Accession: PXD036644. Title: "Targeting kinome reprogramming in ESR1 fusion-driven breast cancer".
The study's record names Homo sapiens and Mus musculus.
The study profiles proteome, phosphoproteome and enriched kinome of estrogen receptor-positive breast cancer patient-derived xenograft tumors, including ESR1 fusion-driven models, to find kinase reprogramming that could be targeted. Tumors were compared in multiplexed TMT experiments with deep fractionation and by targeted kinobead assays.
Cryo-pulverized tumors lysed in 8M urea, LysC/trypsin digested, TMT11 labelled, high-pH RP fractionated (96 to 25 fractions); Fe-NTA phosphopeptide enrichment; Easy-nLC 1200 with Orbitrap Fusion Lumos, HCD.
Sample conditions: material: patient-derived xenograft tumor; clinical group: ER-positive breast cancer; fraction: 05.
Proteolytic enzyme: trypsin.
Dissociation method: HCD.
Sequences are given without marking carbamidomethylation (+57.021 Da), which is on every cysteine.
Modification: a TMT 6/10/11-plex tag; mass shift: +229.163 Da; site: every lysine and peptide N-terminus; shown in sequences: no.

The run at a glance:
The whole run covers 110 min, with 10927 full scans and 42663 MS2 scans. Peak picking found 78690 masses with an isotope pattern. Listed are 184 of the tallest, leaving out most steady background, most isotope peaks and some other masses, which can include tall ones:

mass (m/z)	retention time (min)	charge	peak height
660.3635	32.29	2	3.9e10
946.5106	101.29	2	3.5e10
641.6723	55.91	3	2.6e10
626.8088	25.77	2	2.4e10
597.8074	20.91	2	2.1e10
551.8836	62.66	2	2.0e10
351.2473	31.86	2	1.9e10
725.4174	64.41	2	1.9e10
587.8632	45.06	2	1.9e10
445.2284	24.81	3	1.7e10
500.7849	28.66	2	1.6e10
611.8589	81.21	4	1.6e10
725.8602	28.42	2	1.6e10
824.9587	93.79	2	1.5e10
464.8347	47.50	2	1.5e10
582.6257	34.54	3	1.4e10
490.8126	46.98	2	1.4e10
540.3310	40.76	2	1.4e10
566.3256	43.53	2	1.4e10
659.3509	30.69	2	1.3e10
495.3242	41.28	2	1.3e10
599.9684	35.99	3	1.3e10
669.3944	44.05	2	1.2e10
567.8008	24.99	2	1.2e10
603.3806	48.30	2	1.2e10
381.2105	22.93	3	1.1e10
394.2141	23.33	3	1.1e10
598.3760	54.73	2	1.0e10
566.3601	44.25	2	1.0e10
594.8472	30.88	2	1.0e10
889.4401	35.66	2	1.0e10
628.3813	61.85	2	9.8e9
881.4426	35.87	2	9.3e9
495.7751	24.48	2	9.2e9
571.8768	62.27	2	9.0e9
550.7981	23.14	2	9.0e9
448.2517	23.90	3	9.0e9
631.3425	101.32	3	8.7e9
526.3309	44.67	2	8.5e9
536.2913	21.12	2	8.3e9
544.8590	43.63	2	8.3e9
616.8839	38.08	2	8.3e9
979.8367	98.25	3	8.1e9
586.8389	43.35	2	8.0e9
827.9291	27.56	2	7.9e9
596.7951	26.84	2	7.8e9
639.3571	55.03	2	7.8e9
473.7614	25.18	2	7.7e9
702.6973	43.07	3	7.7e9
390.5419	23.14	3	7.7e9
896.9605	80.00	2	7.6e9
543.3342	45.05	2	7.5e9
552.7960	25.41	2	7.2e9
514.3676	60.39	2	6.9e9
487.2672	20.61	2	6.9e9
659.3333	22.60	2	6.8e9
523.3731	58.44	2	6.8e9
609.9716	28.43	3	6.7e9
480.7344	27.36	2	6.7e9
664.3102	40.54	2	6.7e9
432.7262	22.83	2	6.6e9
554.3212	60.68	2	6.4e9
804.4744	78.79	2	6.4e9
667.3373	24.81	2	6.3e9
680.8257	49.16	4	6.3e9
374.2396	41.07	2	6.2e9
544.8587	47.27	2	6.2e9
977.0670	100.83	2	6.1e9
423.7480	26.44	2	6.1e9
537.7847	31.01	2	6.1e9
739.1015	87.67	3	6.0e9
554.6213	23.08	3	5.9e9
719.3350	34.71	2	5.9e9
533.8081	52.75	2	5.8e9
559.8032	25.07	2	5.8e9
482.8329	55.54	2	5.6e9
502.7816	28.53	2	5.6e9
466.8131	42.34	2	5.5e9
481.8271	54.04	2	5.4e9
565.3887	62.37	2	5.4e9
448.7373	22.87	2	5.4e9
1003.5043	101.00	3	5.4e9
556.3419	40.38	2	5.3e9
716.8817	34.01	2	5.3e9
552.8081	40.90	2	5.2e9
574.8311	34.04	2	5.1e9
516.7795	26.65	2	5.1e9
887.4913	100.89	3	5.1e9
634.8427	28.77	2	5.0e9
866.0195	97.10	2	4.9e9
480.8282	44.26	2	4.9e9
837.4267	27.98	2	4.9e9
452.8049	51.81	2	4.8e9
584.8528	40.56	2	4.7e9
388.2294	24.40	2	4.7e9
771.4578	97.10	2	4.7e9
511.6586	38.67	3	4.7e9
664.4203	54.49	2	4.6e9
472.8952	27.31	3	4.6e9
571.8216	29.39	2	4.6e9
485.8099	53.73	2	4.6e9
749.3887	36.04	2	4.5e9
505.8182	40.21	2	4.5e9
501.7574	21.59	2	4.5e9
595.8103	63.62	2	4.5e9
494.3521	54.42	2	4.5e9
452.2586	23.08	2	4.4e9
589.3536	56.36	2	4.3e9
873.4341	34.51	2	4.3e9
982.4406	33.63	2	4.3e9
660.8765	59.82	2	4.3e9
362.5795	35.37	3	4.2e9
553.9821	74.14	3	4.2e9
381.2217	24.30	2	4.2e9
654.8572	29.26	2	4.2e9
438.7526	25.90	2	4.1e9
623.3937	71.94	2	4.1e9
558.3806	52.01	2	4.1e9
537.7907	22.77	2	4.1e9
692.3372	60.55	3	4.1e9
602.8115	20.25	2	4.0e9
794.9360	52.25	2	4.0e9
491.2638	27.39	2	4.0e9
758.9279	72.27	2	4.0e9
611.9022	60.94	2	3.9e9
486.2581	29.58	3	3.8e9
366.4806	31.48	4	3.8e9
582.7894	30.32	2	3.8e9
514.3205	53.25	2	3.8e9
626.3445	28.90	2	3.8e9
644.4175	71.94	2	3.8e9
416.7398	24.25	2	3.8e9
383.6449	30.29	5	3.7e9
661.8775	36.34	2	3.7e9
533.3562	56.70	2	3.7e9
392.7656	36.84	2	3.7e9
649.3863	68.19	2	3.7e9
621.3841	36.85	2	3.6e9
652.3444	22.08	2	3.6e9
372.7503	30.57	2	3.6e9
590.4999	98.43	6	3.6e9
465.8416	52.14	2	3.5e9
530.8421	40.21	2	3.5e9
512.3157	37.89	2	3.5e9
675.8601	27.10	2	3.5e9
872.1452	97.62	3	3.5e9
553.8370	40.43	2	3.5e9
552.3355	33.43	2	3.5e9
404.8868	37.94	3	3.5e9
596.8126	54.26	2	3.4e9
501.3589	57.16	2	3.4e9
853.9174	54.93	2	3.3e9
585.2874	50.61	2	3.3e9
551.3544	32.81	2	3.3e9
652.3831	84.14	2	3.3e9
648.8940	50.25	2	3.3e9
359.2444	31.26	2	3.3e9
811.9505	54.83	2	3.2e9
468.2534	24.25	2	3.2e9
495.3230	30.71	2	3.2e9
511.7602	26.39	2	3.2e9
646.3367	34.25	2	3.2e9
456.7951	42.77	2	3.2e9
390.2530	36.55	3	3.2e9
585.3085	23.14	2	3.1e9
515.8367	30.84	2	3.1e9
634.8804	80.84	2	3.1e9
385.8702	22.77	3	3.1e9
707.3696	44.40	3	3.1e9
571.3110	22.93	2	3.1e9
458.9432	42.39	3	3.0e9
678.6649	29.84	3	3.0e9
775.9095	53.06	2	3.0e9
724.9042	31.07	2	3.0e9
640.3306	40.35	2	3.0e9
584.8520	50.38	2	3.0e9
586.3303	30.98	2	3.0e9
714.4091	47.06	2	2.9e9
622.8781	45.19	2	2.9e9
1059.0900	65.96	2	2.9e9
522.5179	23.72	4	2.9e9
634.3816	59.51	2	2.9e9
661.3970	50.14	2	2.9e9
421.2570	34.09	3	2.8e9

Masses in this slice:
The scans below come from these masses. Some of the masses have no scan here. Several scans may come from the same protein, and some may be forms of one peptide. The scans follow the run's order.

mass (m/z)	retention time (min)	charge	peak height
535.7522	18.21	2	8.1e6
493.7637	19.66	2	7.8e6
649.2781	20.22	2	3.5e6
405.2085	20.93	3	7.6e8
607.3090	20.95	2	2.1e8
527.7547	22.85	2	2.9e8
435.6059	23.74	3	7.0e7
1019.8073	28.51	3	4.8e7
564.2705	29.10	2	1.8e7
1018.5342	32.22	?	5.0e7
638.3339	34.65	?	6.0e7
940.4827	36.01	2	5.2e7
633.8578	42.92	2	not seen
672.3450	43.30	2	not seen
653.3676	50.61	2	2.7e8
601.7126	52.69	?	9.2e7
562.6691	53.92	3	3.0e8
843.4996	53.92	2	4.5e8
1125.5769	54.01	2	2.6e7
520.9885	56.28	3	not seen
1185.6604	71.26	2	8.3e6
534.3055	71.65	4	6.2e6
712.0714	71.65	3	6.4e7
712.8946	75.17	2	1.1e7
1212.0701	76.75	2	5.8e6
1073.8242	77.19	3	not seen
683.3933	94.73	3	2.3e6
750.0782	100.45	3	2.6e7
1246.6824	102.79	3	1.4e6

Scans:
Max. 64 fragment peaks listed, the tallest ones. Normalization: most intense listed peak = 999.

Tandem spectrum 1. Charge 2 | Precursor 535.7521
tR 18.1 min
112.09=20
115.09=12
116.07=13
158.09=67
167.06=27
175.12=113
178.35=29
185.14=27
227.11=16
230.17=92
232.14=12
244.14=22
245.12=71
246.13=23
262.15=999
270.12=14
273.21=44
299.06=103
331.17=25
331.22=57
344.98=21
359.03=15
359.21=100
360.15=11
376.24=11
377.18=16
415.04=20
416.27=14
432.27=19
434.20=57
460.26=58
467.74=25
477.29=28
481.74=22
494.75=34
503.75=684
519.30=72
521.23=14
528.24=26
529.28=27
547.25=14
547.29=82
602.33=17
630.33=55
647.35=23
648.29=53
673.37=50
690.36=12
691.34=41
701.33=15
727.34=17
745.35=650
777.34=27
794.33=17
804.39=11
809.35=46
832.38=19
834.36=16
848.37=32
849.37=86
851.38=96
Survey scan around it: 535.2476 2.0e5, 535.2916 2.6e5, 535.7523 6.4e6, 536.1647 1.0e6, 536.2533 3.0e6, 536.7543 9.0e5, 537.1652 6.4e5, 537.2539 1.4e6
Peaks accounted for: 175.12 [y1 +R], 262.15 [y2 +S], 377.18 [y3 +D], 359.21 [b1 +E], 460.26 [b2 +T], 547.29 [b3 +S], 809.35 [b5 +M(+15.99)D], 158.09 [y1-NH3], 244.14 [y2-H2O], 245.12 [y2-NH3], 360.15 [y3-NH3], 547.25 [y5-CH4SO], 648.29 [y6-CH4SO], 529.28 [b3-H2O], 630.33 [b4-CH4SO], 745.35 [b5-CH4SO], 832.38 [b6-CH4SO], 331.22 [a1], 432.27 [a2], 519.30 [a3], 503.75 [prec-CH4SO(2+)], 112.09 [immonium R-NH3], 230.17 [intact tag]
Proposed peptide: ETSM(+15.99)DSR
Certainty: high

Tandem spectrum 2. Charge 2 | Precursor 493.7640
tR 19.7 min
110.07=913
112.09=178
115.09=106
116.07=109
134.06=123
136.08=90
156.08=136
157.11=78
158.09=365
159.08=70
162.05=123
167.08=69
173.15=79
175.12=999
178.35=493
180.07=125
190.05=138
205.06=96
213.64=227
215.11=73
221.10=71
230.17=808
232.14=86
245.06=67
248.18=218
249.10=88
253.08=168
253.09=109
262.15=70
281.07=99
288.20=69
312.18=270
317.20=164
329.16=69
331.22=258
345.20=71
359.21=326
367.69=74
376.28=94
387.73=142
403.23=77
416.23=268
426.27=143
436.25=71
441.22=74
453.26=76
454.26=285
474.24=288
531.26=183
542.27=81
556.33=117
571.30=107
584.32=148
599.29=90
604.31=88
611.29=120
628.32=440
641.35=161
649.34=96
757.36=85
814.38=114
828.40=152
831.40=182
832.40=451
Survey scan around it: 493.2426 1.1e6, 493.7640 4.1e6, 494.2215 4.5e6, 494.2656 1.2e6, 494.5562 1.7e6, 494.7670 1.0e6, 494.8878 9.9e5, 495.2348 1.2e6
Peaks accounted for: 175.12 [y1 +R], 232.14 [y2 +G], 474.24 [y5 +AGN], 571.30 [y6 +P], 628.32 [y7 +G], 359.21 [b1 +E], 416.23 [b2 +G], 584.32 [b4 +PA], 641.35 [b5 +G], 157.11 [y1-H2O], 158.09 [y1-NH3], 215.11 [y2-NH3], 329.16 [y3-NH3], 611.29 [y7-NH3], 331.22 [a1], 556.33 [a4], 112.09 [immonium R-NH3], 230.17 [intact tag]
Proposed peptide: EGPAGNGR
Certainty: high

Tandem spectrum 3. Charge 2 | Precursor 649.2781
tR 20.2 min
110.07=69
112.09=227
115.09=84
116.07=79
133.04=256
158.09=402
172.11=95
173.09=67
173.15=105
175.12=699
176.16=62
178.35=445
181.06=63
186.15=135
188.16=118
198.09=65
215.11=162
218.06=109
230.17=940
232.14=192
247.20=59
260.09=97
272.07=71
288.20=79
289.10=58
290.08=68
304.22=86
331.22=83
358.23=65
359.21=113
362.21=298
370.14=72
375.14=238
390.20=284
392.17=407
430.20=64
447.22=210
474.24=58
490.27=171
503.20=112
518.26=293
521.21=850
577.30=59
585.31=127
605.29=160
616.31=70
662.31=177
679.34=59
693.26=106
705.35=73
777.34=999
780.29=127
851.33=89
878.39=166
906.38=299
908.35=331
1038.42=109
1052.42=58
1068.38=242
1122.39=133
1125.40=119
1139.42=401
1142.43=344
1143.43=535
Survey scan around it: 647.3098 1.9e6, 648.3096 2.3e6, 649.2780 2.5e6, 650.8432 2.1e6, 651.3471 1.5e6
Peaks accounted for: 175.12 [y1 +R], 232.14 [y2 +G], 392.17 [y3 +C], 521.21 [y4 +E], 693.26 [y6 +GD], 780.29 [y7 +S], 851.33 [y8 +A], 908.35 [y9 +G], 390.20 [b1 +C], 447.22 [b2 +G], 518.26 [b3 +A], 605.29 [b4 +S], 662.31 [b5 +G], 777.34 [b6 +D], 906.38 [b7 +E], 158.09 [y1-NH3], 215.11 [y2-NH3], 375.14 [y3-NH3], 503.20 [y4-H2O], 362.21 [a1], 490.27 [a3], 577.30 [a4], 878.39 [a7], 218.06 [int(CG)], 260.09 [int(SGD)], 272.07 [int(EC-H2O)], 290.08 [int(EC)], 112.09 [immonium R-NH3], 133.04 [immonium C(cam)], 230.17 [intact tag]
Proposed peptide: CGASGDECGR
Certainty: high

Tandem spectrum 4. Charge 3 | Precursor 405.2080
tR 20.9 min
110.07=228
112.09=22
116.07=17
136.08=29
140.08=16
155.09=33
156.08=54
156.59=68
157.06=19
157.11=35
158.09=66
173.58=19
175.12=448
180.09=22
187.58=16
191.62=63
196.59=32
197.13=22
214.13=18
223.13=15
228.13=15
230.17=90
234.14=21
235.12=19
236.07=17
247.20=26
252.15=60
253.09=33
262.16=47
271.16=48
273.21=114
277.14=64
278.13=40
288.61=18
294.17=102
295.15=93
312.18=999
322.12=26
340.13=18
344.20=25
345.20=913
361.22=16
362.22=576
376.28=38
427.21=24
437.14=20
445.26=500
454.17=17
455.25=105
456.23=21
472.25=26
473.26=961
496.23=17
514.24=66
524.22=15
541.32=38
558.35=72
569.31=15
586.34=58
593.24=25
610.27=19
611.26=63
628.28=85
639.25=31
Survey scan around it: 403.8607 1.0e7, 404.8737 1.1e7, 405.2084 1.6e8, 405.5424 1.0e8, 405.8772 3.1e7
Peaks accounted for: 175.12 [y1 +R], 312.18 [y2 +H], 156.59 [y2(2+)], 427.21 [y3 +D], 514.24 [y4 +S], 628.28 [y5 +N], 345.20 [b1 +D], 473.26 [b2 +Q], 586.34 [b3 +I], 157.11 [y1-H2O], 158.09 [y1-NH3], 294.17 [y2-H2O], 295.15 [y2-NH3], 496.23 [y4-H2O], 610.27 [y5-H2O], 611.26 [y5-NH3], 455.25 [b2-H2O], 456.23 [b2-NH3], 569.31 [b3-NH3], 445.26 [a2], 558.35 [a3], 253.09 [int(DH)], 322.12 [int(SDH-H2O)], 340.13 [int(SDH)], 454.17 [int(NSDH)], 110.07 [immonium H], 112.09 [immonium R-NH3], 230.17 [intact tag]
Proposed peptide: DQINSDHR
Certainty: high

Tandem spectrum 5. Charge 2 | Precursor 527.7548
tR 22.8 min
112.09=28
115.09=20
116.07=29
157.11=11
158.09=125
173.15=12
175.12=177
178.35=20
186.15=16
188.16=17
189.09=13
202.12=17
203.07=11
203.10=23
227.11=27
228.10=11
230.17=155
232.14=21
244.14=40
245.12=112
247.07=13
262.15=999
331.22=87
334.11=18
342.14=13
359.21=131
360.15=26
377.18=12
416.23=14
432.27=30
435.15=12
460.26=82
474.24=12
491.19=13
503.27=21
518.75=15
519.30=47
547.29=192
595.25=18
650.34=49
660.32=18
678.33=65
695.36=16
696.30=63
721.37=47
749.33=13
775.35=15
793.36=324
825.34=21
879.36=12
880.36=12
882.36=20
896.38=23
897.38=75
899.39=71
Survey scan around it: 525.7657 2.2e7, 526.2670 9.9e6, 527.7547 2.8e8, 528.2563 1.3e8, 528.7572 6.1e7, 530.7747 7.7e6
Compared with scan 1, this peptide measures about 15.99 Da lighter. Recurring here: that scan's b1, b2, b3, y1, y2 and y3. Moved by the same mass: scan 1's b5 to 793.36.
Peaks accounted for: 175.12 [y1 +R], 262.15 [y2 +S], 377.18 [y3 +D], 595.25 [y5 +SM], 696.30 [y6 +T], 359.21 [b1 +E], 460.26 [b2 +T], 547.29 [b3 +S], 678.33 [b4 +M], 793.36 [b5 +D], 157.11 [y1-H2O], 158.09 [y1-NH3], 244.14 [y2-H2O], 245.12 [y2-NH3], 360.15 [y3-NH3], 491.19 [y4-NH3], 660.32 [b4-H2O], 775.35 [b5-H2O], 331.22 [a1], 432.27 [a2], 519.30 [a3], 650.34 [a4], 518.75 [prec-H2O(2+)], 189.09 [int(TS)], 203.07 [int(DS)], 247.07 [int(MD)], 334.11 [int(SMD)], 435.15 [int(TSMD)], 112.09 [immonium R-NH3], 230.17 [intact tag]
Proposed peptide: ETSMDSR
Certainty: high

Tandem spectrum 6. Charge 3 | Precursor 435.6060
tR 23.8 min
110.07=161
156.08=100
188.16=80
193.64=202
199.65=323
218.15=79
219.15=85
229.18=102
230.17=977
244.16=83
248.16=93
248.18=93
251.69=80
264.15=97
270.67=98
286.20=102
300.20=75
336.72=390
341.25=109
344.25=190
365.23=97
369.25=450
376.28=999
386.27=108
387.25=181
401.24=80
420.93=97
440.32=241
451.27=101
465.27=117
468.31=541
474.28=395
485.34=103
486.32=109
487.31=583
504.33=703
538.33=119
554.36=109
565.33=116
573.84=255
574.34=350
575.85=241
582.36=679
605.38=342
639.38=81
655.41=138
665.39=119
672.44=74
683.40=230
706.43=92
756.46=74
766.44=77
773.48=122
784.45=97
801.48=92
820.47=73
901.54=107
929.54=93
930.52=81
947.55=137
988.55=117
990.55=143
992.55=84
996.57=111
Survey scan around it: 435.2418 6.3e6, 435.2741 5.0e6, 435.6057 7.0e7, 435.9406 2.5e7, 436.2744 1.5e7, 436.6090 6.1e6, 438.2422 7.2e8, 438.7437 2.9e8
Peaks accounted for: 376.28 [y1 +K], 504.33 [y2 +Q], 605.38 [y3 +T], 706.43 [y4 +T], 820.47 [y5 +N], 386.27 [b1 +R], 193.64 [b1(2+)], 485.34 [b2 +V], 300.20 [b3(2+) +N], 801.48 [b5 +TT], 401.24 [b5(2+)], 929.54 [b6 +Q], 465.27 [b6(2+)], 486.32 [y2-H2O], 487.31 [y2-NH3], 244.16 [y2-NH3(2+)], 451.27 [y6-H2O(2+)], 468.31 [b2-NH3], 582.36 [b3-NH3], 683.40 [b4-NH3], 784.45 [b5-NH3], 773.48 [a5], 901.54 [a6], 230.17 [intact tag]
Proposed peptide: RVNTTQK
Certainty: high

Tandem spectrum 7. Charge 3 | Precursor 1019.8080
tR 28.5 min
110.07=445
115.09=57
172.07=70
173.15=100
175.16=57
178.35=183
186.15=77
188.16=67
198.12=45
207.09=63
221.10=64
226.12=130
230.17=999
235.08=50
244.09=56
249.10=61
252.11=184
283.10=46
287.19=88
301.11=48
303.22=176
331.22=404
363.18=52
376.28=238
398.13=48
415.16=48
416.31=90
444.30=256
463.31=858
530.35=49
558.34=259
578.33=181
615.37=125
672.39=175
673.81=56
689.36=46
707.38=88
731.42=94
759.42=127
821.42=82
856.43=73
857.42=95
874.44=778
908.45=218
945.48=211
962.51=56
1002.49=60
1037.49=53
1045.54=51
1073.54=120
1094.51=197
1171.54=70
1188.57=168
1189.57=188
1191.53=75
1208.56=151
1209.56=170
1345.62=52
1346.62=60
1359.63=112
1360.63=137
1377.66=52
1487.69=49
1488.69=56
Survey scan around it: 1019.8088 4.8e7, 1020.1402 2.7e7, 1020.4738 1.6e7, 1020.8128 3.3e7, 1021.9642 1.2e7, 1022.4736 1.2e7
Peaks accounted for: 376.28 [y1 +K], 463.31 [y2 +S], 578.33 [y3 +D], 707.38 [y4 +E], 821.42 [y5 +N], 908.45 [y6 +S], 1037.49 [y7 +E], 1094.51 [y8 +G], 1208.56 [y9 +N], 1345.62 [y10 +H], 331.22 [b1 +T], 444.30 [b2 +L], 558.34 [b3 +N], 615.37 [b4 +G], 672.39 [b5 +G], 759.42 [b6 +S], 874.44 [b7 +D], 945.48 [b8 +A], 1073.54 [b9 +Q], 1188.57 [b10 +D], 1359.63 [b12 +GN], 1487.69 [b13 +Q], 689.36 [y4-H2O], 1191.53 [y9-NH3], 856.43 [b7-H2O], 857.42 [b7-NH3], 1171.54 [b10-NH3], 303.22 [a1], 416.31 [a2], 530.35 [a3], 731.42 [a6], 1045.54 [a9], 172.07 [int(NG)], 198.12 [int(QP-CO)], 226.12 [int(QP)], 244.09 [int(QD)], 252.11 [int(HN)], 301.11 [int(QDG)], 363.18 [int(PQH)], 415.16 [int(QDGN)], 110.07 [immonium H], 230.17 [intact tag], 1189.57 [b10 iso1], 1209.56 [y9 iso1], 1346.62 [y10 iso1], 1360.63 [b12 iso1], 1488.69 [b13 iso1]
Proposed peptide: TLNGGSDAQDGNQPQHNGESNEDSK
Certainty: high

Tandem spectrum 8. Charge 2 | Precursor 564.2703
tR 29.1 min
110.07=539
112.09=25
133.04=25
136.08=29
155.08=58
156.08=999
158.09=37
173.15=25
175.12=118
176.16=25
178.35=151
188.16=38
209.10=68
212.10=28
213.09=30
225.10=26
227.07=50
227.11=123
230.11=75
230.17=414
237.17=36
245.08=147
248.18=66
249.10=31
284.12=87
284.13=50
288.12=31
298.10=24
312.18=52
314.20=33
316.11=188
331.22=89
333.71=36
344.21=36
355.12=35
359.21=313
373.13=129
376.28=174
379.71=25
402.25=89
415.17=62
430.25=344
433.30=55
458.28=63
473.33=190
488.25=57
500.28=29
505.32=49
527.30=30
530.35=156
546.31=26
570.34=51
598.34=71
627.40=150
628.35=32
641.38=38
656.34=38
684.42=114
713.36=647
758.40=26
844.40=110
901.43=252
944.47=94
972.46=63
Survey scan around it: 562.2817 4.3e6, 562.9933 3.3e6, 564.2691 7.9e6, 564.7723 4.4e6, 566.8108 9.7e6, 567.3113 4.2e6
Peaks accounted for: 156.08 [y1 +H], 227.11 [y2 +A], 284.13 [y3 +G], 415.17 [y4 +M], 359.21 [b1 +E], 430.25 [b2 +A], 527.30 [b3 +P], 598.34 [b4 +A], 713.36 [b5 +D], 844.40 [b6 +M], 901.43 [b7 +G], 972.46 [b8 +A], 209.10 [y2-H2O], 331.22 [a1], 402.25 [a2], 570.34 [a4], 944.47 [a8], 284.12 [int(PAD)], 110.07 [immonium H], 230.17 [intact tag]
Proposed peptide: EAPADMGAH
Certainty: high

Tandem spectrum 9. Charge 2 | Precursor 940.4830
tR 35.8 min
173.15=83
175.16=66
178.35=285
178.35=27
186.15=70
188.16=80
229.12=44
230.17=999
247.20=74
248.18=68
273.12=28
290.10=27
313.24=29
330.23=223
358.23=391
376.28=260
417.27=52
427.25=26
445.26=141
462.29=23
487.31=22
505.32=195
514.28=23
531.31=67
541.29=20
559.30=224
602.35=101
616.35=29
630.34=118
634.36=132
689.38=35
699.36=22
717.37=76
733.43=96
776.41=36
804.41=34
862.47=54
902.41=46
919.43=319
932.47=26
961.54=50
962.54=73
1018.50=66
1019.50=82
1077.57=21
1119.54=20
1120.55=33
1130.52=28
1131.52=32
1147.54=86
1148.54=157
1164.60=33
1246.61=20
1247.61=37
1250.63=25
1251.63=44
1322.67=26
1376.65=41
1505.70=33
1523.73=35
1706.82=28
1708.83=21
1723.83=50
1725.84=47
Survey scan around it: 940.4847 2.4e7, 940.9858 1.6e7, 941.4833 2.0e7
Peaks accounted for: 376.28 [y1 +K], 505.32 [y2 +E], 634.36 [y3 +E], 733.43 [y4 +V], 862.47 [y5 +E], 961.54 [y6 +V], 1250.63 [y9 +SSD], 358.23 [b1 +Q], 445.26 [b2 +S], 559.30 [b3 +N], 630.34 [b4 +A], 717.37 [b5 +S], 804.41 [b6 +S], 919.43 [b7 +D], 1018.50 [b8 +V], 1147.54 [b9 +E], 1246.61 [b10 +V], 487.31 [y2-H2O], 616.35 [y3-H2O], 427.25 [b2-H2O], 541.29 [b3-H2O], 699.36 [b5-H2O], 902.41 [b7-NH3], 1130.52 [b9-NH3], 330.23 [a1], 417.27 [a2], 531.31 [a3], 602.35 [a4], 689.38 [a5], 776.41 [a6], 1119.54 [a9], 229.12 [int(VE)], 273.12 [int(SNA)], 290.10 [int(SSD)], 230.17 [intact tag], 1019.50 [b8 iso1], 1131.52 [b9-NH3 iso1]
Proposed peptide: QSNASSDVEVEEK
Certainty: high

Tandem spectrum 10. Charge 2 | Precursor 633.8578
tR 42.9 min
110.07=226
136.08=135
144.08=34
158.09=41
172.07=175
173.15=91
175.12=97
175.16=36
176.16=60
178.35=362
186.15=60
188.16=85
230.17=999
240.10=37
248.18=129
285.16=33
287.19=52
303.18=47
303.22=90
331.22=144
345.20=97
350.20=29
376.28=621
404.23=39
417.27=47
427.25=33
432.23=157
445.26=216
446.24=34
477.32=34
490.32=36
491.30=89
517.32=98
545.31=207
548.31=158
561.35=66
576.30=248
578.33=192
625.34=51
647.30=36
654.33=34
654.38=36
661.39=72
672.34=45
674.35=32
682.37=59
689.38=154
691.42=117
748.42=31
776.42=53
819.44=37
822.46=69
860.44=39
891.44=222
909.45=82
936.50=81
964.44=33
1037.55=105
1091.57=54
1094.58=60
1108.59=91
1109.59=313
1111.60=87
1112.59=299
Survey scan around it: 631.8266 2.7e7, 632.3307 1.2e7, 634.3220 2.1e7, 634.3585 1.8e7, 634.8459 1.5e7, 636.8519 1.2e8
Peaks accounted for: 376.28 [y1 +K], 491.30 [y2 +D], 578.33 [y3 +S], 691.42 [y4 +L], 822.46 [y5 +M], 936.50 [y6 +N], 331.22 [b1 +T], 445.26 [b2 +N], 576.30 [b3 +M], 689.38 [b4 +L], 776.42 [b5 +S], 891.44 [b6 +D], 427.25 [b2-H2O], 303.22 [a1], 417.27 [a2], 548.31 [a3], 661.39 [a4], 748.42 [a5], 625.34 [prec-NH3(2+)], 230.17 [intact tag]
Proposed peptide: TNMLSDK
Certainty: high

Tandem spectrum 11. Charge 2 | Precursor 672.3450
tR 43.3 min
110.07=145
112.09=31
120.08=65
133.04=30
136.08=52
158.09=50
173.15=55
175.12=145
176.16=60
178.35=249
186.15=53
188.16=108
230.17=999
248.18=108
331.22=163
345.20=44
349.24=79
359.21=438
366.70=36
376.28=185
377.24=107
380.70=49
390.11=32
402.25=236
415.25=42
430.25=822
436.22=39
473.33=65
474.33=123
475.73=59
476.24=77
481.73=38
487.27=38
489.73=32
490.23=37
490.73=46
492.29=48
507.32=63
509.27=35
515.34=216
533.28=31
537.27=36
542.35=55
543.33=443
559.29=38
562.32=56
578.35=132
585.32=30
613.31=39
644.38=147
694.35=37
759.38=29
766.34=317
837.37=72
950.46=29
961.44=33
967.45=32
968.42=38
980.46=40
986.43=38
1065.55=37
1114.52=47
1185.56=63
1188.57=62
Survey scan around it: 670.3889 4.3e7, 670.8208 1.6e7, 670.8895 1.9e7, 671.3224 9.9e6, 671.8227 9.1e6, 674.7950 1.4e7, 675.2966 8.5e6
Peaks accounted for: 376.28 [y1 +K], 507.32 [y2 +M], 578.35 [y3 +A], 967.45 [y6 +CND], 377.24 [b1 +F], 537.27 [b2 +C], 766.34 [b4 +ND], 837.37 [b5 +A], 968.42 [b6 +M], 349.24 [a1], 509.27 [a2], 120.08 [immonium F], 133.04 [immonium C(cam)], 230.17 [intact tag]
Proposed peptide: FCNDAMK
Certainty: high

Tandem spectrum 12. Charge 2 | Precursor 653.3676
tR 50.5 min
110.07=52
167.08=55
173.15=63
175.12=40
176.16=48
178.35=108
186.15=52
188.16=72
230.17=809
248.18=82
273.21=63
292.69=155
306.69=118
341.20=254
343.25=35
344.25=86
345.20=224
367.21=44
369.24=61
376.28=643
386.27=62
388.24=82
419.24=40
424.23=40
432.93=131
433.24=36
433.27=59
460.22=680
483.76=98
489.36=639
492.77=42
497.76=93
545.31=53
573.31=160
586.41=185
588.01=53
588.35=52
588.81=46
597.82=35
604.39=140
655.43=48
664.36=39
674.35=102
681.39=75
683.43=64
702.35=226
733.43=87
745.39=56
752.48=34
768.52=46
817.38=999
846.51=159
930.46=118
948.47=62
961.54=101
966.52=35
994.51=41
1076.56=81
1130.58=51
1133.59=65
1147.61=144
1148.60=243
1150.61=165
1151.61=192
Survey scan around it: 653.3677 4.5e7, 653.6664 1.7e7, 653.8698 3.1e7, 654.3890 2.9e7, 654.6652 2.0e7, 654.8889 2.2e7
Peaks accounted for: 376.28 [y1 +K], 489.36 [y2 +I], 604.39 [y3 +D], 733.43 [y4 +E], 846.51 [y5 +L], 961.54 [y6 +D], 345.20 [b1 +D], 460.22 [b2 +D], 573.31 [b3 +L], 702.35 [b4 +E], 817.38 [b5 +D], 930.46 [b6 +I], 545.31 [a3], 674.35 [a4], 230.17 [intact tag]
Proposed peptide: DDLEDIK
Certainty: high

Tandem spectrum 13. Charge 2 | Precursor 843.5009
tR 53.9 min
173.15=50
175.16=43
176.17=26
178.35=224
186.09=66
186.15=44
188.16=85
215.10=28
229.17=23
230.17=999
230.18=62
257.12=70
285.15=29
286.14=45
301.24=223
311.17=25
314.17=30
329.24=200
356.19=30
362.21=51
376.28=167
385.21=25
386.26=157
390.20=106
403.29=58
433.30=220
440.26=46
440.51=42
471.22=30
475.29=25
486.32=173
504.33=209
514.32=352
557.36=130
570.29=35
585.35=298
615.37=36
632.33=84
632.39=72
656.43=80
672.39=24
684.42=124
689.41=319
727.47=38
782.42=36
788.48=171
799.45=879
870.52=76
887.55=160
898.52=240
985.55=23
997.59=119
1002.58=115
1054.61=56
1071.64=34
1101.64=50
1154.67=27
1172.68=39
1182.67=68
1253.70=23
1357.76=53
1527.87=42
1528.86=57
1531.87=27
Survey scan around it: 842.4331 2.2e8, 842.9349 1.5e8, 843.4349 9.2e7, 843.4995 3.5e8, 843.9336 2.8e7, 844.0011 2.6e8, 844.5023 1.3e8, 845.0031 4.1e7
Peaks accounted for: 376.28 [y1 +K], 433.30 [y2 +G], 504.33 [y3 +A], 632.39 [y4 +Q], 689.41 [y5 +G], 788.48 [y6 +V], 887.55 [y7 +V], 1002.58 [y8 +D], 1101.64 [y9 +V], 1172.68 [y10 +A], 1357.76 [y12 +GQ], 329.24 [b1 +V], 386.26 [b2 +G], 514.32 [b3 +Q], 585.35 [b4 +A], 684.42 [b5 +V], 799.45 [b6 +D], 898.52 [b7 +V], 997.59 [b8 +V], 1054.61 [b9 +G], 1182.67 [b10 +Q], 1253.70 [b11 +A], 615.37 [y4-NH3], 672.39 [y5-NH3], 870.52 [y7-NH3], 985.55 [y8-NH3], 1154.67 [y10-H2O], 782.42 [b6-NH3], 301.24 [a1], 486.32 [a3], 557.36 [a4], 656.43 [a5], 186.09 [int(GQ)], 215.10 [int(VD)], 257.12 [int(GQA)], 285.15 [int(VGQ)], 286.14 [int(AVD)], 314.17 [int(VDV)], 356.19 [int(GQAV)], 385.21 [int(AVDV)], 230.17 [intact tag]
Proposed peptide: VGQAVDVVGQAGK
Certainty: high

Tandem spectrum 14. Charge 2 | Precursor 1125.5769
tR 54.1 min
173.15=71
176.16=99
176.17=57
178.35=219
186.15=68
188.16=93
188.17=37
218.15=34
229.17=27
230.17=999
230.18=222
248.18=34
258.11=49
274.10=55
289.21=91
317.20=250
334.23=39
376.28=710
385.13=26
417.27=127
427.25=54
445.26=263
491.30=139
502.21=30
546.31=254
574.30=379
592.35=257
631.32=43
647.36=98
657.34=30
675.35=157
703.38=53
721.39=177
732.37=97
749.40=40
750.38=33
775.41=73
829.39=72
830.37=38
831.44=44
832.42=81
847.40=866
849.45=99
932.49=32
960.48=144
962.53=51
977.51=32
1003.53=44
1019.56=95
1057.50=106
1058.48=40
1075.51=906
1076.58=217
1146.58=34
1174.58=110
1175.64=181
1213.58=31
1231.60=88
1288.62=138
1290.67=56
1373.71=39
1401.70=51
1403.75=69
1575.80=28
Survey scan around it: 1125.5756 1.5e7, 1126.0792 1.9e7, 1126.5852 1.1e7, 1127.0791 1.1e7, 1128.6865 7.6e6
Peaks accounted for: 376.28 [y1 +K], 491.30 [y2 +D], 592.35 [y3 +T], 721.39 [y4 +E], 849.45 [y5 +Q], 962.53 [y6 +L], 1019.56 [y7 +G], 1076.58 [y8 +G], 1175.64 [y9 +V], 1290.67 [y10 +D], 1403.75 [y11 +L], 1575.80 [y13 +GD], 317.20 [b1 +S], 445.26 [b2 +Q], 574.30 [b3 +E], 675.35 [b4 +T], 732.37 [b5 +G], 847.40 [b6 +D], 960.48 [b7 +L], 1075.51 [b8 +D], 1174.58 [b9 +V], 1231.60 [b10 +G], 1288.62 [b11 +G], 1401.70 [b12 +L], 703.38 [y4-H2O], 831.44 [y5-H2O], 832.42 [y5-NH3], 427.25 [b2-H2O], 657.34 [b4-H2O], 829.39 [b6-H2O], 830.37 [b6-NH3], 1057.50 [b8-H2O], 1058.48 [b8-NH3], 1213.58 [b10-H2O], 289.21 [a1], 417.27 [a2], 546.31 [a3], 647.36 [a4], 932.49 [a7], 1146.58 [a9], 1373.71 [a12], 258.11 [int(QE)], 274.10 [int(TGD)], 230.17 [intact tag]
Proposed peptide: SQETGDLDVGGLQETDK
Certainty: high

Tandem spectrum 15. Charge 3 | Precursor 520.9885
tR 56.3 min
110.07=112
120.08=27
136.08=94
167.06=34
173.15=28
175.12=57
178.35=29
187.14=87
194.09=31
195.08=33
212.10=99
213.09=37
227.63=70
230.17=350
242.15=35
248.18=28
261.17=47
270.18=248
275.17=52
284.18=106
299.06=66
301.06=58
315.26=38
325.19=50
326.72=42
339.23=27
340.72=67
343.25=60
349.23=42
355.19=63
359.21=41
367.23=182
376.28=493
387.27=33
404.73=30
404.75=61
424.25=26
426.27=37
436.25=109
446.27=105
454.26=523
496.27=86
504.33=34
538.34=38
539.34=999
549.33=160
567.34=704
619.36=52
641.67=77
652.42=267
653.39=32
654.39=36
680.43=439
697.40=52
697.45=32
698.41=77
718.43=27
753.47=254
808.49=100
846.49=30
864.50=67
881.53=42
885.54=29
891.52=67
Peaks accounted for: 376.28 [y1 +K], 539.34 [y2 +Y], 652.42 [y3 +L], 753.47 [y4 +T], 881.53 [y5 +Q], 367.23 [b1 +H], 454.26 [b2 +S], 227.63 [b2(2+)], 567.34 [b3 +L], 284.18 [b3(2+)], 680.43 [b4 +L], 340.72 [b4(2+)], 808.49 [b5 +Q], 404.75 [b5(2+)], 864.50 [y5-NH3], 436.25 [b2-H2O], 549.33 [b3-H2O], 275.17 [b3-H2O(2+)], 891.52 [b6-H2O], 446.27 [b6-H2O(2+)], 339.23 [a1], 426.27 [a2], 242.15 [int(LQ)], 110.07 [immonium H], 136.08 [immonium Y], 230.17 [intact tag]
Proposed peptide: HSLLQTLYK
Certainty: high

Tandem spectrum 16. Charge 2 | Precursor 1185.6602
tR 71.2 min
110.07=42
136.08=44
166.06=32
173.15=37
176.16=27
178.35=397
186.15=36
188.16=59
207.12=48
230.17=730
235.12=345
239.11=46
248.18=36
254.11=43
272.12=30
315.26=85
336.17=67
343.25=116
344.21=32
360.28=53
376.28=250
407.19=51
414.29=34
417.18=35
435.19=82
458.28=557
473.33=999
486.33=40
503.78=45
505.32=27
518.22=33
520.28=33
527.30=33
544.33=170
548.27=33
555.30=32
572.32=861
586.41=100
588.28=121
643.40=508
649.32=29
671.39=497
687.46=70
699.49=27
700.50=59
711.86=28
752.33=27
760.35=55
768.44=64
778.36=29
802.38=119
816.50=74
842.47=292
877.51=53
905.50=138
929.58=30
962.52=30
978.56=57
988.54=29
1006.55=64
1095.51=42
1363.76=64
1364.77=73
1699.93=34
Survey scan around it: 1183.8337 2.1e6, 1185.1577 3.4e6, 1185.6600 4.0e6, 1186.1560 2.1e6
Peaks accounted for: 376.28 [y1 +K], 473.33 [y2 +P], 586.41 [y3 +L], 687.46 [y4 +T], 816.50 [y5 +E], 929.58 [y6 +I], 1363.76 [y10], 343.25 [b1 +L], 458.28 [b2 +D], 572.32 [b3 +N], 671.39 [b4 +V], 768.44 [b5 +P], 905.50 [b6 +H], 1006.55 [b7 +T], 555.30 [b3-NH3], 988.54 [b7-H2O], 711.86 [b11-H2O(2+)], 315.26 [a1], 544.33 [a3], 643.40 [a4], 877.51 [a6], 978.56 [a7], 207.12 [int(PH-CO)], 235.12 [int(PH)], 239.11 [int(HT)], 254.11 [int(PSS-H2O)], 272.12 [int(PSS)], 336.17 [int(PHT)], 435.19 [int(PSSY)], 548.27 [int(PSSYI)], 110.07 [immonium H], 136.08 [immonium Y], 230.17 [intact tag], 1364.77 [y10 iso1]
Proposed peptide: LDNVPHTPSSYIETLPK via the M+1 peak
Certainty: high

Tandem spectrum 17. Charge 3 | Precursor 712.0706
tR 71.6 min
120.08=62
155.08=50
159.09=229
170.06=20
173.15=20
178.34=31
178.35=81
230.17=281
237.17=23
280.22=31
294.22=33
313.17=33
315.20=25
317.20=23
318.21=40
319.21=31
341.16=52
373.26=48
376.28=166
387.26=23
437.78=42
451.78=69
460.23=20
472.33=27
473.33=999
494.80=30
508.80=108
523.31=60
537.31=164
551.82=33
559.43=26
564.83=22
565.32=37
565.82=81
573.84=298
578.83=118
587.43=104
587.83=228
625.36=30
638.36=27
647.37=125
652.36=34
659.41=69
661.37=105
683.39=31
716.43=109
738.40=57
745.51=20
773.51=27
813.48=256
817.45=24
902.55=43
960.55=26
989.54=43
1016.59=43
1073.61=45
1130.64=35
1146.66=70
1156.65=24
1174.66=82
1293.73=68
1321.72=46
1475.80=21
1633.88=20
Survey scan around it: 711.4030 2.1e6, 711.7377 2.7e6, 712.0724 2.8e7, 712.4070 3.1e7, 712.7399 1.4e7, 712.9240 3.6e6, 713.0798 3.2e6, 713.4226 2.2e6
Peaks accounted for: 376.28 [y1 +K], 473.33 [y2 +P], 237.17 [y2(2+)], 659.41 [y3 +W], 716.43 [y4 +G], 813.48 [y5 +P], 960.55 [y6 +F], 587.43 [b1 +K], 294.22 [b1(2+)], 773.51 [b2 +W], 387.26 [b2(2+)], 902.55 [b3 +E], 451.78 [b3(2+)], 1016.59 [b4 +N], 508.80 [b4(2+)], 1073.61 [b5 +G], 537.31 [b5(2+)], 1174.66 [b6 +T], 587.83 [b6(2+)], 1321.72 [b7 +F], 661.37 [b7(2+)], 1475.80 [b9 +PG], 738.40 [b9(2+)], 1156.65 [b6-H2O], 578.83 [b6-H2O(2+)], 652.36 [b7-H2O(2+)], 559.43 [a1], 745.51 [a2], 1146.66 [a6], 1293.73 [a7], 155.08 [int(PG)], 341.16 [int(PGW)], 120.08 [immonium F], 159.09 [immonium W], 230.17 [intact tag]
Proposed peptide: KWENGTFPGWPK
Certainty: high

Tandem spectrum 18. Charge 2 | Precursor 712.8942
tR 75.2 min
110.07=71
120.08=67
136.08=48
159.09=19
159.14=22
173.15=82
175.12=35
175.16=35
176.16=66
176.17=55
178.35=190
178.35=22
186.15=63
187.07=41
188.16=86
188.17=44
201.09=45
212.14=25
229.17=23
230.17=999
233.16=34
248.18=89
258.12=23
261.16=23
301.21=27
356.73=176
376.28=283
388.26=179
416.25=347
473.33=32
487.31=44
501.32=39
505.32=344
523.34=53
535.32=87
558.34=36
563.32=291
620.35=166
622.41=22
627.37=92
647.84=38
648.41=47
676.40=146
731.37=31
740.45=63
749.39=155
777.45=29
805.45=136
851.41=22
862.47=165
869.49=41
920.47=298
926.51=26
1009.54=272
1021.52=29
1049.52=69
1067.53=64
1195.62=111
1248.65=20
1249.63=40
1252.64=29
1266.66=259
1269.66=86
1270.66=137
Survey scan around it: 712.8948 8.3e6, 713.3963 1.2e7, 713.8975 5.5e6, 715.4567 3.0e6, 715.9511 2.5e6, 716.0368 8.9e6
Peaks accounted for: 376.28 [y1 +K], 505.32 [y2 +E], 620.35 [y3 +D], 749.39 [y4 +E], 862.47 [y5 +L], 1009.54 [y6 +F], 416.25 [b1 +W], 563.32 [b2 +F], 676.40 [b3 +L], 805.45 [b4 +E], 920.47 [b5 +D], 1049.52 [b6 +E], 487.31 [y2-H2O], 731.37 [y4-H2O], 388.26 [a1], 535.32 [a2], 648.41 [a3], 777.45 [a4], 1021.52 [a6], 233.16 [int(FL-CO)], 261.16 [int(FL)], 120.08 [immonium F], 159.09 [immonium W], 230.17 [intact tag]
Proposed peptide: WFLEDEK
Certainty: high

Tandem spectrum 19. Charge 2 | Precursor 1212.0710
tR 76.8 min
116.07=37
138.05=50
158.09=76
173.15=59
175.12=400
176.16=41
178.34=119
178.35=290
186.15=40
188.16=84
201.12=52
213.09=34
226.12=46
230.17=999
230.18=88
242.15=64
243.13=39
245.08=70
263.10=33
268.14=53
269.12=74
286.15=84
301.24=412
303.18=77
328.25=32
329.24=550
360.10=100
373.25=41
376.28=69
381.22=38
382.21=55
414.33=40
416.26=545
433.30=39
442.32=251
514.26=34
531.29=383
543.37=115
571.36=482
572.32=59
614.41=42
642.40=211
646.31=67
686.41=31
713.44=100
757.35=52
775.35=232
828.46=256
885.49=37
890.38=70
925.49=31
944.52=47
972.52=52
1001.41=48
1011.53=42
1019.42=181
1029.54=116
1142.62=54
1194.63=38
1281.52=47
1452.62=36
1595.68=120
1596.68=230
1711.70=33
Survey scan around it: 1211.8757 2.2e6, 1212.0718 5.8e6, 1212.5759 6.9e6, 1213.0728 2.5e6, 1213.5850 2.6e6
Peaks accounted for: 175.12 [y1 +R], 303.18 [y2 +Q], 416.26 [y3 +L], 531.29 [y4 +D], 646.31 [y5 +D], 775.35 [y6 +E], 890.38 [y7 +D], 1019.42 [y8 +E], 1281.52 [y10 +FD], 1595.68 [y14], 329.24 [b1 +V], 442.32 [b2 +L], 571.36 [b3 +E], 642.40 [b4 +A], 713.44 [b5 +A], 828.46 [b6 +D], 885.49 [b7 +G], 972.52 [b8 +S], 1029.54 [b9 +G], 1142.62 [b10 +I], 158.09 [y1-NH3], 286.15 [y2-NH3], 514.26 [y4-NH3], 757.35 [y6-H2O], 1001.41 [y8-H2O], 1011.53 [b9-H2O], 301.24 [a1], 414.33 [a2], 543.37 [a3], 614.41 [a4], 944.52 [a8], 242.15 [int(LQ)], 243.13 [int(LE)], 245.08 [int(DE)], 263.10 [int(FD)], 360.10 [int(DED)], 230.17 [intact tag], 1596.68 [y14 iso1]
Proposed peptide: VLEAADGSGIFDEDEDDLQR
Certainty: high

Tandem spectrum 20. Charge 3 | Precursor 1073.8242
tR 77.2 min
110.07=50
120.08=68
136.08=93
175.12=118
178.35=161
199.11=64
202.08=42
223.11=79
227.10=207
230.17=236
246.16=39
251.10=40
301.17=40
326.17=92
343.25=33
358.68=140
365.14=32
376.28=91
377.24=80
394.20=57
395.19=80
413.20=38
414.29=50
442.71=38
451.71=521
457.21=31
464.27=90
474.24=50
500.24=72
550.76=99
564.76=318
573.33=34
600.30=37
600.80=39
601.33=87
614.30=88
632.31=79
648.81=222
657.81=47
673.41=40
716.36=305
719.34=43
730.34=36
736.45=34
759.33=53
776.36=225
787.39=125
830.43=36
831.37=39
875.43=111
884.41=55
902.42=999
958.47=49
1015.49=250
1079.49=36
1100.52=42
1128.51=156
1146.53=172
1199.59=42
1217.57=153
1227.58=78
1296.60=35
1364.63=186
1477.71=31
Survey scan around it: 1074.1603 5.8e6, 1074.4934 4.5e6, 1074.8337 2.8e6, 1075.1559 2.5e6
Peaks accounted for: 175.12 [y1 +R], 246.16 [y2 +A], 474.24 [y4 +NN], 632.31 [y6 +GT], 719.34 [y7 +S], 776.36 [y8 +G], 875.43 [y9 +V], 1079.49 [y11 +GM(+15.99)], 377.24 [b1 +F], 464.27 [b2 +S], 601.33 [b3 +H], 301.17 [b3(2+)], 716.36 [b4 +D], 358.68 [b4(2+)], 787.39 [b5 +A], 394.20 [b5(2+)], 902.42 [b6 +D], 451.71 [b6(2+)], 500.24 [b7(2+) +P], 1128.51 [b8 +E], 564.76 [b8(2+)], 1227.58 [b9 +V], 614.30 [b9(2+)], 657.81 [b10(2+) +S], 457.21 [y4-NH3], 759.33 [y8-NH3], 958.47 [y10-CH4SO], 1015.49 [y11-CH4SO], 1146.53 [y12-CH4SO], 1217.57 [y13-CH4SO], 1364.63 [y14-CH4SO], 1477.71 [y15-CH4SO], 884.41 [b6-H2O], 442.71 [b6-H2O(2+)], 1296.60 [b10-H2O], 648.81 [b10-H2O(2+)], 730.34 [b11-H2O(2+)], 831.37 [b13-NH3(2+)], 573.33 [a3], 1100.52 [a8], 1199.59 [a9], 199.11 [int(PE-CO)], 202.08 [int(NS)], 223.11 [int(SY-CO)], 227.10 [int(PE)], 251.10 [int(SY)], 326.17 [int(PEV)], 365.14 [int(SYN)], 413.20 [int(PEVS)], 110.07 [immonium H], 120.08 [immonium F], 136.08 [immonium Y], 230.17 [intact tag]
Proposed peptide: FSHDADPEVSYNSIFAMGM(+15.99)VGSGTNNAR
Certainty: medium
Not ruled out: FSHDADPEVSYNSIFAM(+15.99)GMVGSGTNNAR - very low

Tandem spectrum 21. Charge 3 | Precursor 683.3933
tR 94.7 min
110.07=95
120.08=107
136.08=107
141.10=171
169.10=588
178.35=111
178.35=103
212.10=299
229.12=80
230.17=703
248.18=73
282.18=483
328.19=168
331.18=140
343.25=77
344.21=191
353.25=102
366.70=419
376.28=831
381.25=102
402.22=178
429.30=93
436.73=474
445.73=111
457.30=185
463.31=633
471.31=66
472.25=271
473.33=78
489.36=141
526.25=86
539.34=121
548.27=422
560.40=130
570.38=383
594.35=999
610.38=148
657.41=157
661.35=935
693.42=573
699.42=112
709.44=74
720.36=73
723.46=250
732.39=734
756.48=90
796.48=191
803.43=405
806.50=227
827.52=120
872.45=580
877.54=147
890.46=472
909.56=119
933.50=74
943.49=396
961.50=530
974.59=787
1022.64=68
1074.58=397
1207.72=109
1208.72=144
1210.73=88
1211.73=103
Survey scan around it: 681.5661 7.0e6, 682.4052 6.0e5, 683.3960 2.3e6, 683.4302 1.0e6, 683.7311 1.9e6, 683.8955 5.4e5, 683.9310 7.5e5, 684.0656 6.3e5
Peaks accounted for: 376.28 [y1 +K], 463.31 [y2 +S], 594.35 [y3 +M], 693.42 [y4 +V], 806.50 [y5 +L], 877.54 [y6 +A], 974.59 [y7 +P], 548.27 [b3 +CSA], 661.35 [b4 +L], 732.39 [b5 +A], 803.43 [b6 +A], 890.46 [b7 +S], 961.50 [b8 +A], 1074.58 [b9 +L], 872.45 [b7-H2O], 943.49 [b8-H2O], 933.50 [a8], 141.10 [int(PA-CO)], 169.10 [int(PA)], 282.18 [int(ALP)], 381.25 [int(PALV)], 230.17 [intact tag]
Proposed peptide: CSALAASALPALVMSK
Certainty: high

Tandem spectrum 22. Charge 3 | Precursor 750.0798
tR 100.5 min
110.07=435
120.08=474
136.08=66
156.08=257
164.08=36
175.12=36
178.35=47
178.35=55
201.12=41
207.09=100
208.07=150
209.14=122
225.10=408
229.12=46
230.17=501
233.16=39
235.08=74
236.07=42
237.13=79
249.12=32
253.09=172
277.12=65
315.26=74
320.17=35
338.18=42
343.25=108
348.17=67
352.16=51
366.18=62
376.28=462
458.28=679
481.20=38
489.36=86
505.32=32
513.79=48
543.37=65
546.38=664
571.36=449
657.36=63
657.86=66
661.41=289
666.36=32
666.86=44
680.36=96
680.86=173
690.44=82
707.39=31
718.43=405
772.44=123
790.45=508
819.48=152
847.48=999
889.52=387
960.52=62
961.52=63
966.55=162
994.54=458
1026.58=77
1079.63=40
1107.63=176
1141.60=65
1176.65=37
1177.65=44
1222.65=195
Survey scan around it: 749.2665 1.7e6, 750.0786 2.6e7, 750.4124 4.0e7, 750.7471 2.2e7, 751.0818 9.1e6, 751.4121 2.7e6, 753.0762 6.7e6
Peaks accounted for: 376.28 [y1 +K], 489.36 [y2 +L], 546.38 [y3 +G], 661.41 [y4 +D], 790.45 [y5 +E], 889.52 [y6 +V], 1026.58 [y7 +H], 513.79 [y7(2+)], 1141.60 [y8 +N(+0.98)], 343.25 [b1 +L], 458.28 [b2 +D], 571.36 [b3 +I], 718.43 [b4 +F], 847.48 [b5 +E], 994.54 [b6 +F], 1107.63 [b7 +L], 1222.65 [b8 +N(+0.98)], 680.36 [b9(2+) +H], 772.44 [y5-H2O], 315.26 [a1], 543.37 [a3], 690.44 [a4], 819.48 [a5], 966.55 [a6], 1079.63 [a7], 201.12 [int(DI-CO)], 209.14 [int(HV-CO)], 225.10 [int(N(+0.98)H-CO)], 229.12 [int(DI)], 237.13 [int(HV)], 249.12 [int(FE-CO)], 253.09 [int(N(+0.98)H)], 277.12 [int(FE)], 352.16 [int(N(+0.98)HV)], 366.18 [int(LN(+0.98)H)], 481.20 [int(N(+0.98)HVE)], 110.07 [immonium H], 120.08 [immonium F], 230.17 [intact tag]
Proposed peptide: LDIFEFLN(+0.98)HVEDGLK
Certainty: high

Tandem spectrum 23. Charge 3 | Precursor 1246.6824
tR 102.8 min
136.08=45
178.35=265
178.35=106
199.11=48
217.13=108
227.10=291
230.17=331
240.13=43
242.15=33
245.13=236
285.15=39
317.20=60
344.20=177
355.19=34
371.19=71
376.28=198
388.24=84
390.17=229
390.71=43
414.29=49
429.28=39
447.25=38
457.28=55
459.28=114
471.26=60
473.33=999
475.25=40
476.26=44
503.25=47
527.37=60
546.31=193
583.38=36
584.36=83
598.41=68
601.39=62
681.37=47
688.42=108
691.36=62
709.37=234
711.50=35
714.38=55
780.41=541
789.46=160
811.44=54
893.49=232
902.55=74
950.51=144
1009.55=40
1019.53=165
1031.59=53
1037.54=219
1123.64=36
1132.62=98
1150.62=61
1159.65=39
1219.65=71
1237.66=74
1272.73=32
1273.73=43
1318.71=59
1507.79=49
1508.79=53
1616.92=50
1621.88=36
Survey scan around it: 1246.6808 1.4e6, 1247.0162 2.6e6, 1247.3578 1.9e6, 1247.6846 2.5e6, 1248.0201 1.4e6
Peaks accounted for: 376.28 [y1 +K], 473.33 [y2 +P], 601.39 [y3 +Q], 688.42 [y4 +S], 789.46 [y5 +T], 902.55 [y6 +I], 1031.59 [y7 +E], 1159.65 [y8 +Q], 1272.73 [y9 +L], 317.20 [b1 +S], 388.24 [b2 +A], 459.28 [b3 +A], 546.31 [b4 +S], 709.37 [b5 +Y], 780.41 [b6 +A], 893.49 [b7 +L], 950.51 [b8 +G], 1037.54 [b9 +S], 1150.62 [b10 +I], 1237.66 [b11 +S], 1507.79 [b14 +VGN], 583.38 [y3-H2O], 584.36 [y3-NH3], 691.36 [b5-H2O], 1019.53 [b9-H2O], 1132.62 [b10-H2O], 1219.65 [b11-H2O], 1318.71 [b12-H2O], 681.37 [a5], 1009.55 [a9], 199.11 [int(PE-CO)], 217.13 [int(PF-CO)], 227.10 [int(PE)], 242.15 [int(LQ)], 245.13 [int(PF)], 285.15 [int(GNL)], 344.20 [int(PFV)], 371.19 [int(LQE)], 390.17 [int(PEY)], 457.28 [int(LPFV)], 503.25 [int(LPEY)], 714.38 [int(PFVLQE)], 136.08 [immonium Y], 230.17 [intact tag], 1273.73 [y9 iso1], 1508.79 [b14 iso1]
Proposed peptide: SAASYALGSISVGNLPEYLPFVLQEITSQPK
Certainty: high

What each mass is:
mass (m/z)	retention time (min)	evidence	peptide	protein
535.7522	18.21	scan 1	ETSM(+15.99)DSR	PSIP1
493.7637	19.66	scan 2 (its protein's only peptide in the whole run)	EGPAGNGR	ENPP1 (rests on one peptide)
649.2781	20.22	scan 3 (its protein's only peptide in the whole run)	CGASGDECGR	KSR1 (rests on one peptide)
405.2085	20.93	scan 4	DQINSDHR	SF3A3
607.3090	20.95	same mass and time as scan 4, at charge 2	DQINSDHR	SF3A3
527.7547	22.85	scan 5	ETSMDSR	PSIP1
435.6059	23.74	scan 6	RVNTTQK	Rpl4
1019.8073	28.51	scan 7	TLNGGSDAQDGNQPQHNGESNEDSK	PSIP1
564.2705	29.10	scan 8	EAPADMGAH	PSMD2
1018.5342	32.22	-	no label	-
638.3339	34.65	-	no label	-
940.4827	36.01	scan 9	QSNASSDVEVEEK	PSIP1
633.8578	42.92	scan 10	TNMLSDK	CAND1
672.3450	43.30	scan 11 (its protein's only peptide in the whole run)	FCNDAMK	LDOC1 (rests on one peptide)
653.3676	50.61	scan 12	DDLEDIK	NUP54
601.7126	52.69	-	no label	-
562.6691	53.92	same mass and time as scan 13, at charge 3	VGQAVDVVGQAGK	PSMD2
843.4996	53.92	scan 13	VGQAVDVVGQAGK	PSMD2
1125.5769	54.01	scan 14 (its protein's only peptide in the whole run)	SQETGDLDVGGLQETDK	FBLN1 (rests on one peptide)
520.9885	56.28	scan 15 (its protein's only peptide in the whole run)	HSLLQTLYK	RANGAP1 (rests on one peptide)
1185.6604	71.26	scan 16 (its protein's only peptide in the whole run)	LDNVPHTPSSYIETLPK via the M+1 peak	NAP1L4 (rests on one peptide)
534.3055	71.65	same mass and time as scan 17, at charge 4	KWENGTFPGWPK	SF3A3
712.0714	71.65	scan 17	KWENGTFPGWPK	SF3A3
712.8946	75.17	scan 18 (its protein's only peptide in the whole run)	WFLEDEK	TCN2 (rests on one peptide)
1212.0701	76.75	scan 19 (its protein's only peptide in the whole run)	VLEAADGSGIFDEDEDDLQR	Atxn3 (rests on one peptide)
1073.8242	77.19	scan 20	FSHDADPEVSYNSIFAMGM(+15.99)VGSGTNNAR (site uncertain)	PSMD2
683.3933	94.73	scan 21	CSALAASALPALVMSK	Rpl4
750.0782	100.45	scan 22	LDIFEFLN(+0.98)HVEDGLK	CAND1
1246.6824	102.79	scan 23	SAASYALGSISVGNLPEYLPFVLQEITSQPK	CAND1

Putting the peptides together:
- Scans 1, 5, 7 and 9: 3 peptides of PC4 and SFRS1-interacting protein (PSIP1, O75475). These scans cover residues 101-113, 345-351 and 477-501 of its 530 residues.
- Scans 4 and 17: 2 peptides of Splicing factor 3A subunit 3 (SF3A3, Q12874). These scans cover residues 35-42 and 220-231 of its 501 residues.
- Scans 6 and 21: 2 peptides of Large ribosomal subunit protein uL4 (Rpl4, Q9D8E6, Mus musculus). These scans cover residues 114-120 and 125-140 of its 419 residues.
- Scans 8, 13 and 20: 3 peptides of 26S proteasome non-ATPase regulatory subunit 2 (PSMD2, Q13200). These scans cover residues 641-649, 713-740 and 846-858 of its 908 residues.
- Scans 10, 22 and 23: 3 peptides of Cullin-associated NEDD8-dissociated protein 1 (CAND1, Q86VP6). These scans cover residues 93-99, 874-904 and 1100-1114 of its 1230 residues.